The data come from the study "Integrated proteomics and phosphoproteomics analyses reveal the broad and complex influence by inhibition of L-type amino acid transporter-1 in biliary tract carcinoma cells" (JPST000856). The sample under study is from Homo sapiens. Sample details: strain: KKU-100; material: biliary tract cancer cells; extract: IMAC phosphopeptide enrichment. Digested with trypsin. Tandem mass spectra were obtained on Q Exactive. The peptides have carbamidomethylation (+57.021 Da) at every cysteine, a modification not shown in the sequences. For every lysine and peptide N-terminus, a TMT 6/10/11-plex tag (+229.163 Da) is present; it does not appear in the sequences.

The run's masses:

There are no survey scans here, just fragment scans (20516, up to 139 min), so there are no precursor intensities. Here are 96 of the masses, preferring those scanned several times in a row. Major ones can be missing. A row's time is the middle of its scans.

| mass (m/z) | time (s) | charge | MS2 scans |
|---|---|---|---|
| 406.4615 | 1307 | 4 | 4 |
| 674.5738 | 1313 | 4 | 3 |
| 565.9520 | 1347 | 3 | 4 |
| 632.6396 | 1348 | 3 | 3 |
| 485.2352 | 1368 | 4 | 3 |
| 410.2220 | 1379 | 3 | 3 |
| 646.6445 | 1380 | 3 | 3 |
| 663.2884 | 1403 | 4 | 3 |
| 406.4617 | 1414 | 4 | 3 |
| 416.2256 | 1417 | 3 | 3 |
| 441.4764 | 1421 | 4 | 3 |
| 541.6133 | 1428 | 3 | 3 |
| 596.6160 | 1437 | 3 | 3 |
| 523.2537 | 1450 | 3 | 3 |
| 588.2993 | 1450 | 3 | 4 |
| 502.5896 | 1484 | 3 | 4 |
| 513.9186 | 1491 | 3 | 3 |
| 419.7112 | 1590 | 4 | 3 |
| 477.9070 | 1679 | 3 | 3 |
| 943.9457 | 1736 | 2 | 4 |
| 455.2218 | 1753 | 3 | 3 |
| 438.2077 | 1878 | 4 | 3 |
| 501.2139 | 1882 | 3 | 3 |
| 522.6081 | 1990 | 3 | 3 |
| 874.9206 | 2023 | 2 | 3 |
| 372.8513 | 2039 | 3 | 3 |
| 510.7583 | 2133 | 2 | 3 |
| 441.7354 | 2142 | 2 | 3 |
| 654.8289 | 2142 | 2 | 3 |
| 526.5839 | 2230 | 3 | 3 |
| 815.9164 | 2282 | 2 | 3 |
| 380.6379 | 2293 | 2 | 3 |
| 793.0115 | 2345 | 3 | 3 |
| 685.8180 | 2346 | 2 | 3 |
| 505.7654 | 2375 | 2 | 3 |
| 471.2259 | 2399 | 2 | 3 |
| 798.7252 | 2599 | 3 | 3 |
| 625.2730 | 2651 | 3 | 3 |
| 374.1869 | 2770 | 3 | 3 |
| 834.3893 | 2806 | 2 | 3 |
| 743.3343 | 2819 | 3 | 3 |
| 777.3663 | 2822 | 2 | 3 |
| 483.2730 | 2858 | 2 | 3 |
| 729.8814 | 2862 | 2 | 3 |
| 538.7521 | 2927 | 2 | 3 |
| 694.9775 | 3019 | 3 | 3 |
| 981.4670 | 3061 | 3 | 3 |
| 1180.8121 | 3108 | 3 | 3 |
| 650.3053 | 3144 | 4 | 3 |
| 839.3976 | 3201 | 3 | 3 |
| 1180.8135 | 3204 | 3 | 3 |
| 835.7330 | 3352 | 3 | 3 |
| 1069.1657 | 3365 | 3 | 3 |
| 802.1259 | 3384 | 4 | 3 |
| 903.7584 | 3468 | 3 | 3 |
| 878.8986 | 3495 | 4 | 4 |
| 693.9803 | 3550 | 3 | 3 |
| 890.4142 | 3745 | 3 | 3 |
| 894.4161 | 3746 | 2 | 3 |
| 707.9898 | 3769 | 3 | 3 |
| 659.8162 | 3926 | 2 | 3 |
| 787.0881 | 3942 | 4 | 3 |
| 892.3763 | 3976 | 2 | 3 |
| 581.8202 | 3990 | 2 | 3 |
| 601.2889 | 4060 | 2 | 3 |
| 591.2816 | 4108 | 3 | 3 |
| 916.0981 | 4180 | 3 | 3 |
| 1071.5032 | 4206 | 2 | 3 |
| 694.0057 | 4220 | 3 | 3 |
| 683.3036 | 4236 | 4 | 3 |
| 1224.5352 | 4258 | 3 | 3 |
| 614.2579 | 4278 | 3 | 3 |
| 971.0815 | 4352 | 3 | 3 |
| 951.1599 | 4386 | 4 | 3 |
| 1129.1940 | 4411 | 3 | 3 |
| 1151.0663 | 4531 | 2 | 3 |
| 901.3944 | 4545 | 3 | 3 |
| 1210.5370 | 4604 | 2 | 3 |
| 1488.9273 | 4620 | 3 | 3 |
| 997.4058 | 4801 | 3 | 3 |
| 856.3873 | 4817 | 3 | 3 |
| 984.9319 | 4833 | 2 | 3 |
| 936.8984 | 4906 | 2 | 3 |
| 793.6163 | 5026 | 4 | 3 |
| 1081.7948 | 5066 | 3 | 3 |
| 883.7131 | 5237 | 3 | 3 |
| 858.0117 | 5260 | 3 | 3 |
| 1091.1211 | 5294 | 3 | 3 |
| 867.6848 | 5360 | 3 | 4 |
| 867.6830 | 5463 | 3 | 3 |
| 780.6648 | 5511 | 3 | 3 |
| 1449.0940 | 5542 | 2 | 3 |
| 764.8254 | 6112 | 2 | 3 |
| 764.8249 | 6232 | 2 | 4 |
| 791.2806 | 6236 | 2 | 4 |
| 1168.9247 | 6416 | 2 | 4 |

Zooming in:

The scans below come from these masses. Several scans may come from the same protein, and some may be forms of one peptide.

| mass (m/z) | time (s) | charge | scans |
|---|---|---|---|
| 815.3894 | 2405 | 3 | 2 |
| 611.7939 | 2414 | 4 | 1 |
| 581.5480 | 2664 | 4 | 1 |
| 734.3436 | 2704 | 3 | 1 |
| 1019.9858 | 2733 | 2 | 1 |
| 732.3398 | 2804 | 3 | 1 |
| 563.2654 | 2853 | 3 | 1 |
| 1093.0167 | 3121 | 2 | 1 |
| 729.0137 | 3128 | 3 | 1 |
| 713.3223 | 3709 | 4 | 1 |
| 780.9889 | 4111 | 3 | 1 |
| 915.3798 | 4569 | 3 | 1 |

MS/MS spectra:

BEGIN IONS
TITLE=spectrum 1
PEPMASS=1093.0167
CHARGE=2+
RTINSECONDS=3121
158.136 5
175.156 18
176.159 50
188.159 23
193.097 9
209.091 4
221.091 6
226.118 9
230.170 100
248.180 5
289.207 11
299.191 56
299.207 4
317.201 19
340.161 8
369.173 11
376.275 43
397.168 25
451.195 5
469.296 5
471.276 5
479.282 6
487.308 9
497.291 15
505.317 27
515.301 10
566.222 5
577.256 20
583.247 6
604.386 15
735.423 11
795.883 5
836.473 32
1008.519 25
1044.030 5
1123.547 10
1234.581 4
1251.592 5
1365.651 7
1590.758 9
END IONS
Ranking:
  S[Phospho]PTPQNQDGDTMVEK (0.98)
Assigned peaks:
m/z 230.170: cleaved tag
m/z 376.275: y1
m/z 836.473: y5
m/z 505.317: y2
m/z 397.168: b1
m/z 1008.519: y7
m/z 577.256: b3-18
m/z 604.386: y3
m/z 497.291: b3-98
m/z 369.173: a1
m/z 735.423: y4
m/z 1123.547: y8
m/z 226.118: internal PQ
m/z 1590.758: y12
m/z 487.308: y2-18
m/z 340.161: internal PQN
m/z 1365.651: y10
m/z 583.247: internal PQNQD
m/z 795.883: y12^2
m/z 1044.030: precursor-98^2
m/z 1234.581: y9-17

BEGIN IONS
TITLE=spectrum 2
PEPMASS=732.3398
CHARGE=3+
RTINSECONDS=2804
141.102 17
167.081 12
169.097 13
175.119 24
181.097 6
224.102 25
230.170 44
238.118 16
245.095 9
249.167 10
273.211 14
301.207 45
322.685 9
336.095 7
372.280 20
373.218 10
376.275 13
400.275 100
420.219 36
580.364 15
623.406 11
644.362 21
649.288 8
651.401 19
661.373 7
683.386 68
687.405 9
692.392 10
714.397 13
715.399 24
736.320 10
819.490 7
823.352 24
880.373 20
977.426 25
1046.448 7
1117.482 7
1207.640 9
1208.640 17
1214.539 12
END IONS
Ranking:
  AVPM[Oxidation]APAPAS[Phospho]PGSSNDSSAR (0.99)
Assigned peaks:
m/z 400.275: b2
m/z 301.207: b1
m/z 230.170: cleaved tag
m/z 420.219: y4
m/z 977.426: y10
m/z 823.352: y8
m/z 715.399: b5
m/z 175.119: y1
m/z 644.362: b4
m/z 372.280: a2
m/z 880.373: y9
m/z 651.401: b5-64
m/z 141.102: internal AP-28
m/z 580.364: b4-64
m/z 273.211: a1
m/z 169.097: internal AP
m/z 1214.539: y13-98
m/z 736.320: y7
m/z 687.405: a5
m/z 245.095: internal PM[Oxidation]
m/z 649.288: y6
m/z 1117.482: y12-98
m/z 819.490: b7-64
m/z 336.095: internal PAS[Phospho]
m/z 1046.448: y11-98

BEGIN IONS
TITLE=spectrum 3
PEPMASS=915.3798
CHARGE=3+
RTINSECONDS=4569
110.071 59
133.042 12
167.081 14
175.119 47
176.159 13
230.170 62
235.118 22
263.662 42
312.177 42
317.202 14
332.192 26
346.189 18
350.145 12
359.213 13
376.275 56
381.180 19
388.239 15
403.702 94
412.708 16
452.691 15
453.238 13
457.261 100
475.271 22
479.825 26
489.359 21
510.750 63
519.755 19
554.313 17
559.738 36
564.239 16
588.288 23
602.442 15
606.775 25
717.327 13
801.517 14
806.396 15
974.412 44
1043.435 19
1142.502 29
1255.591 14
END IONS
Ranking:
  SAS[Phospho]PHDVDLCLVS[Phospho]PCEFEHR (0.90)
Assigned peaks:
m/z 457.261: b3-98
m/z 403.702: b6-98^2
m/z 510.750: b8-98^2
m/z 230.170: cleaved tag
m/z 110.071: imm H
m/z 175.119: y1
m/z 974.412: y7
m/z 312.177: y2
m/z 559.738: b8^2
m/z 1142.502: y9-98
m/z 588.288: y4
m/z 235.118: internal PH
m/z 1043.435: y8-98
m/z 346.189: b5-98^2
m/z 554.313: b4-98
m/z 564.239: internal PHDVD
m/z 388.239: b2
m/z 452.691: b6^2
m/z 806.396: b6-98
m/z 317.202: b1
m/z 1255.591: y10-98
m/z 717.327: y5
m/z 453.238: b7-98^2
m/z 133.042: imm C(cam)
m/z 350.145: internal PHD

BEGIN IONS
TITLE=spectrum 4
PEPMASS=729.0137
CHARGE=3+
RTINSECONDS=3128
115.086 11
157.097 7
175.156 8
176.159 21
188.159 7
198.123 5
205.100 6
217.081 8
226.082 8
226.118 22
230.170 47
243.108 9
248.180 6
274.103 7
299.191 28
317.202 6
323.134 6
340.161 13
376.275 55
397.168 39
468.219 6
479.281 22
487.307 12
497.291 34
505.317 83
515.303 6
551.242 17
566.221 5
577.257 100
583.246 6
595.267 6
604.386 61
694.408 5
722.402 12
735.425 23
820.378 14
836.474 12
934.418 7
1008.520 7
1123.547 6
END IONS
Same neutral mass as scan 1, in a different charge state and at about the same time. Shared peaks include scan 1's b1, y1, y2, y3, y4, y5, y7 and y8.
Ranking:
  S[Phospho]PTPQNQDGDTMVEK (0.95)
Assigned peaks:
m/z 577.257: b3-18
m/z 505.317: y2
m/z 604.386: y3
m/z 376.275: y1
m/z 230.170: cleaved tag
m/z 397.168: b1
m/z 497.291: b3-98
m/z 735.425: y4
m/z 226.118: internal PQ
m/z 820.378: b5
m/z 340.161: internal PQN
m/z 722.402: b5-98
m/z 836.474: y5
m/z 487.307: y2-18
m/z 243.108: internal QN
m/z 217.081: internal DT
m/z 274.103: internal GDT
m/z 1008.520: y7
m/z 934.418: b6
m/z 468.219: internal PQNQ
m/z 583.246: internal PQNQD
m/z 1123.547: y8
m/z 595.267: b3
m/z 198.123: internal PQ-28

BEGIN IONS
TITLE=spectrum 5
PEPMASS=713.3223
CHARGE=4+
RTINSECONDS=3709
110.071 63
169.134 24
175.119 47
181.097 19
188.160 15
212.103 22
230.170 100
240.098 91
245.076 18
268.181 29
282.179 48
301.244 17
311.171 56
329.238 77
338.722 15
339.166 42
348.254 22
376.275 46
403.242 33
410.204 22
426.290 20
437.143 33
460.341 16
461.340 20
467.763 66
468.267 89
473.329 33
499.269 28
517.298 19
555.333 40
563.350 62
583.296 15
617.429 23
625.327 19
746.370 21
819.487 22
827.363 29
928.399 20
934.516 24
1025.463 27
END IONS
Ranking:
  VPHLEEVM[Oxidation]S[Phospho]PVTT[Phospho]PTDEDVGHR (0.70)
  VPHLEEVM[Oxidation]S[Phospho]PVT[Phospho]TPTDEDVGHR (0.25)
These differ only in where the modification sits.
Assigned peaks (best match):
m/z 230.170: cleaved tag
m/z 468.267: y4
m/z 329.238: b1
m/z 467.763: b6^2
m/z 110.071: imm H
m/z 563.350: b3
m/z 282.179: b3^2
m/z 175.119: y1
m/z 403.242: b5^2
m/z 827.363: y7
m/z 1025.463: y9
m/z 934.516: b6
m/z 426.290: b2
m/z 517.298: b7^2
m/z 625.327: b9-98^2
m/z 245.076: internal DE
m/z 301.244: a1
m/z 583.296: y5
m/z 338.722: b4^2

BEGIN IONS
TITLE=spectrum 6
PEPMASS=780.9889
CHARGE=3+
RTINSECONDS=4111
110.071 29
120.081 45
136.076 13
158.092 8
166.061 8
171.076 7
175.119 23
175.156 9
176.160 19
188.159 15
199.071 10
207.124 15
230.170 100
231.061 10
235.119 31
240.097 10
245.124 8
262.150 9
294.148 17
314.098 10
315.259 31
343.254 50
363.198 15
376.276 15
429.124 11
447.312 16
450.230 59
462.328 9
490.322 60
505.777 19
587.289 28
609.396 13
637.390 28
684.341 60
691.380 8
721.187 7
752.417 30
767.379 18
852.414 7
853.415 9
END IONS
Ranking:
  IFFDT[Phospho]DDDDDM[Oxidation]PHSTSR via the M+2 peak (0.99)
Assigned peaks:
m/z 230.170: cleaved tag
m/z 684.341: y6
m/z 490.322: b2
m/z 450.230: y4
m/z 343.254: b1
m/z 120.081: imm F
m/z 315.259: a1
m/z 235.119: internal PH
m/z 752.417: b4
m/z 110.071: imm H
m/z 637.390: b3
m/z 587.289: y5
m/z 175.119: y1
m/z 767.379: y7-64
m/z 294.148: y5^2
m/z 207.124: internal PH-28
m/z 363.198: y3
m/z 609.396: a3
m/z 231.061: internal DD
m/z 462.328: a2
m/z 262.150: y2
m/z 245.124: y2-17
m/z 158.092: y1-17

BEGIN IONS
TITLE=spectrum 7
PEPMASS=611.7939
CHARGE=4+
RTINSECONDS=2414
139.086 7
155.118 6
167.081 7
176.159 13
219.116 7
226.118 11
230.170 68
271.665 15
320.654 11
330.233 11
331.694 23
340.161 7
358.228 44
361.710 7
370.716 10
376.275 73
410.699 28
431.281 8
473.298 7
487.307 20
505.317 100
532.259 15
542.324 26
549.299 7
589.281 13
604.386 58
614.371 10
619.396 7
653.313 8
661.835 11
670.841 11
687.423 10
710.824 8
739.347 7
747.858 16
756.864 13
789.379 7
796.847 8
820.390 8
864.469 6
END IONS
Against scan 4, this peptide measures about 259.13 Da heavier. The peaks in common include scan 4's y1, y2 and y3.
Ranking:
  SRS[Phospho]PTPQNQDGDTM[Oxidation]VEK (0.90)
  S[Phospho]RSPTPQNQDGDTM[Oxidation]VEK (0.05)
These differ only in where the modification sits.
Assigned peaks (best match):
m/z 505.317: y2
m/z 376.275: y1
m/z 230.170: cleaved tag
m/z 604.386: y3
m/z 410.699: b5-18^2
m/z 542.324: b3-98
m/z 487.307: y2-18
m/z 747.858: b12-98^2
m/z 532.259: b7^2
m/z 271.665: b3-98^2
m/z 589.281: b8^2
m/z 226.118: internal PQ
m/z 661.835: b10-98^2
m/z 320.654: b3^2
m/z 687.423: y4-64
m/z 370.716: b5-98^2
m/z 796.847: b12^2
m/z 653.313: b9^2
m/z 710.824: b10^2
m/z 820.390: b5-18
m/z 340.161: internal PQN
m/z 473.298: b2

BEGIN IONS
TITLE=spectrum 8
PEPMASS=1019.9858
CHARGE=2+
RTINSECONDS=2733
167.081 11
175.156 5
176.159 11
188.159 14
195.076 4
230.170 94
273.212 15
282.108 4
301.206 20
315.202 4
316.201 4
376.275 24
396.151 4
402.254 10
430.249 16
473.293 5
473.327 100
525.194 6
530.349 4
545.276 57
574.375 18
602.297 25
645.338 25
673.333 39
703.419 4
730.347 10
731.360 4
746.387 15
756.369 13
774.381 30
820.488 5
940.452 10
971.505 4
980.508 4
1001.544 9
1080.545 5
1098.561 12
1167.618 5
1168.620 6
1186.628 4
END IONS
Ranking:
  AEDGATPS[Phospho]PSNETPK (0.65)
  AEDGAT[Phospho]PSPSNETPK (0.30)
These differ only in where the modification sits.
Assigned peaks (best match):
m/z 473.327: y2
m/z 230.170: cleaved tag
m/z 545.276: b3
m/z 673.333: b5
m/z 774.381: b6
m/z 645.338: a5
m/z 602.297: b4
m/z 376.275: y1
m/z 301.206: b1
m/z 574.375: y3
m/z 430.249: b2
m/z 273.212: a1
m/z 746.387: a6
m/z 756.369: b6-18
m/z 402.254: a2
m/z 940.452: b8-98
m/z 1001.544: y7
m/z 1168.620: y9-98 isotope
m/z 1167.618: y9-98
m/z 703.419: y4

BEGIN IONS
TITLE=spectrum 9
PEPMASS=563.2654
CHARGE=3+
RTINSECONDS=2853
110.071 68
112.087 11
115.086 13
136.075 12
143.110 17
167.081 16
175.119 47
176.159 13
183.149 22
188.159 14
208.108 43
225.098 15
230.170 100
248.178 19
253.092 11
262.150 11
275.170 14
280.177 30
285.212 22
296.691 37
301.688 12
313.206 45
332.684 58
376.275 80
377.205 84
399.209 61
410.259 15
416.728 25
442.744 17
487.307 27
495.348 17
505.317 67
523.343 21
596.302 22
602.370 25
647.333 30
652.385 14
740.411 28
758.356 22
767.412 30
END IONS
Ranking:
  YRDVS[Phospho]PFDHSR (0.99)
Assigned peaks:
m/z 230.170: cleaved tag
m/z 110.071: imm H
m/z 399.209: y3
m/z 332.684: b3^2
m/z 175.119: y1
m/z 647.333: b3-17
m/z 416.728: b5-98^2
m/z 596.302: b8-98^2
m/z 758.356: y6
m/z 275.170: b2^2
m/z 136.075: imm Y
m/z 262.150: y2
m/z 112.087: imm R-17

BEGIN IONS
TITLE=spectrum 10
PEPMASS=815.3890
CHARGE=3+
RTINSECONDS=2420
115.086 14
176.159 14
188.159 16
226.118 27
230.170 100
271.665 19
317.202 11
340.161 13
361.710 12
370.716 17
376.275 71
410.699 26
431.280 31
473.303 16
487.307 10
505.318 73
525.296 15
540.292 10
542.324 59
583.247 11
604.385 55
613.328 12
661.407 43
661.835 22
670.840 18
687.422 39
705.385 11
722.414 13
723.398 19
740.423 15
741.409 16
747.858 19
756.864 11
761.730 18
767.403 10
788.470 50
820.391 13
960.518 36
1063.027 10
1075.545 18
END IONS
The same neutral mass as scan 7, in a different charge state and at about the same time. Shared peaks include that scan's b2, y1, y2 and y3.
Ranking:
  SRS[Phospho]PTPQNQDGDTM[Oxidation]VEK (0.98)
Assigned peaks:
m/z 230.170: cleaved tag
m/z 505.318: y2
m/z 376.275: y1
m/z 542.324: b3-98
m/z 604.385: y3
m/z 788.470: y5-64
m/z 687.422: y4-64
m/z 960.518: y7-64
m/z 226.118: internal PQ
m/z 410.699: b5-18^2
m/z 661.835: b10-98^2
m/z 271.665: b3-98^2
m/z 747.858: b12-98^2
m/z 1075.545: y8-64
m/z 370.716: b5-98^2
m/z 473.303: b2
m/z 740.423: b5-98
m/z 340.161: internal PQN
m/z 820.391: b5-18
m/z 317.202: b1
m/z 583.247: internal PQNQD
m/z 540.292: b8-98^2
m/z 487.307: y2-18

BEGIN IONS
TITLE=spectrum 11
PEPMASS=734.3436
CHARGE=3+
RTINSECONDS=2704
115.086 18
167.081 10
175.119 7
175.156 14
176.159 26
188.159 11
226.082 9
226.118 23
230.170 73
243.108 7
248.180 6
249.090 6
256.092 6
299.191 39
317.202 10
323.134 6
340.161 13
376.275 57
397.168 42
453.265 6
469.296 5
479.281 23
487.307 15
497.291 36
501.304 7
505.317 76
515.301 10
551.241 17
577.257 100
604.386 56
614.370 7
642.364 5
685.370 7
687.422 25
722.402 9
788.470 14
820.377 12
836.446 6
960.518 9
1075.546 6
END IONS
Compared with scan 4, this peptide measures about 15.99 Da heavier. Shared peaks include that scan's b1, b5, y1, y2 and y3.
Ranking:
  S[Phospho]PTPQNQDGDTM[Oxidation]VEK (0.95)
Assigned peaks:
m/z 577.257: b3-18
m/z 505.317: y2
m/z 230.170: cleaved tag
m/z 376.275: y1
m/z 604.386: y3
m/z 397.168: b1
m/z 497.291: b3-98
m/z 687.422: y4-64
m/z 226.118: internal PQ
m/z 487.307: y2-18
m/z 788.470: y5-64
m/z 340.161: internal PQN
m/z 820.377: b5
m/z 722.402: b5-98
m/z 960.518: y7-64
m/z 243.108: internal QN
m/z 249.090: internal TM[Oxidation]
m/z 1075.546: y8-64
m/z 836.446: b6-98

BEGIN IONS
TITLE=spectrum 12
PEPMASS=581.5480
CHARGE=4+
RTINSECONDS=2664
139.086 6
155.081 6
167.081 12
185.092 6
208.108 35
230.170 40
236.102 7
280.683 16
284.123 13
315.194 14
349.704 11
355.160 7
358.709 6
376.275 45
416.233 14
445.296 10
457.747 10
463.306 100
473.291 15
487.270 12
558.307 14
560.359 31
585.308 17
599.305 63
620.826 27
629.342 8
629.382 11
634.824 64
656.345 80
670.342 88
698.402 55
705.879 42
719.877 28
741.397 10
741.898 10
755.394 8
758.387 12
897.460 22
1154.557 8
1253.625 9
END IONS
Ranking:
  GEAAAERPGEAAVASS[Phospho]PSK (0.98)
Assigned peaks:
m/z 463.306: y2
m/z 670.342: b12^2
m/z 634.824: b11^2
m/z 599.305: b10^2
m/z 376.275: y1
m/z 230.170: cleaved tag
m/z 560.359: y3
m/z 719.877: b13^2
m/z 897.460: b7-17
m/z 280.683: y3^2
m/z 315.194: y4-98^2
m/z 558.307: b4
m/z 416.233: b2
m/z 284.123: internal PGE
m/z 758.387: b6
m/z 167.081: internal PS-18
m/z 487.270: b3
m/z 629.382: y4-98
m/z 457.747: b7^2
m/z 445.296: y2-18
m/z 755.394: b14^2
m/z 629.342: b5
m/z 355.160: internal PGEA
m/z 358.709: y5-98^2
m/z 185.092: internal PS
m/z 155.081: internal PG

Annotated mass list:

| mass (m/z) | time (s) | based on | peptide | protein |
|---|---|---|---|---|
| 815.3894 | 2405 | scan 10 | SRS[Phospho]PTPQNQDGDTM[Oxidation]VEK | GRAMD1B |
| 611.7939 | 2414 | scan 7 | SRS[Phospho]PTPQNQDGDTM[Oxidation]VEK (site uncertain) | GRAMD1B |
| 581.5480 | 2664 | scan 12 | GEAAAERPGEAAVASS[Phospho]PSK | MARCKS |
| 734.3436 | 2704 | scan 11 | S[Phospho]PTPQNQDGDTM[Oxidation]VEK | GRAMD1B |
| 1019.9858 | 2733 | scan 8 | AEDGATPS[Phospho]PSNETPK (site uncertain) | MARCKS |
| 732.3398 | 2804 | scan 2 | AVPM[Oxidation]APAPAS[Phospho]PGSSNDSSAR | MAP1S |
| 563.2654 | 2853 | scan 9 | YRDVS[Phospho]PFDHSR | PTPN1 |
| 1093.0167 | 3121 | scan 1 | S[Phospho]PTPQNQDGDTMVEK | GRAMD1B |
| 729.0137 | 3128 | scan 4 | S[Phospho]PTPQNQDGDTMVEK | GRAMD1B |
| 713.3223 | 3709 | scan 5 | VPHLEEVM[Oxidation]S[Phospho]PVTT[Phospho]PTDEDVGHR (site uncertain) | GRAMD1B |
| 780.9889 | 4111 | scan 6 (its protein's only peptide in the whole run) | IFFDT[Phospho]DDDDDM[Oxidation]PHSTSR via the M+2 peak | PJA1 (rests on one peptide) |
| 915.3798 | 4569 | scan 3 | SAS[Phospho]PHDVDLCLVS[Phospho]PCEFEHR | MAP1S |

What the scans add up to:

- Scans 1, 4, 5, 7, 10 and 11: 3 peptides of Protein Aster-B (GRAMD1B, Q3KR37). These scans cover residues 28-44 and 573-594 of its 738 residues.
- Scans 2 and 3: 2 peptides of Microtubule-associated protein 1S (MAP1S, Q66K74). These scans cover residues 729-748 and 750-769 of its 1059 residues.
- Scans 8 and 12: 2 peptides of Myristoylated alanine-rich C-kinase substrate (MARCKS, P29966). These scans cover residues 12-30 and 138-152 of its 332 residues.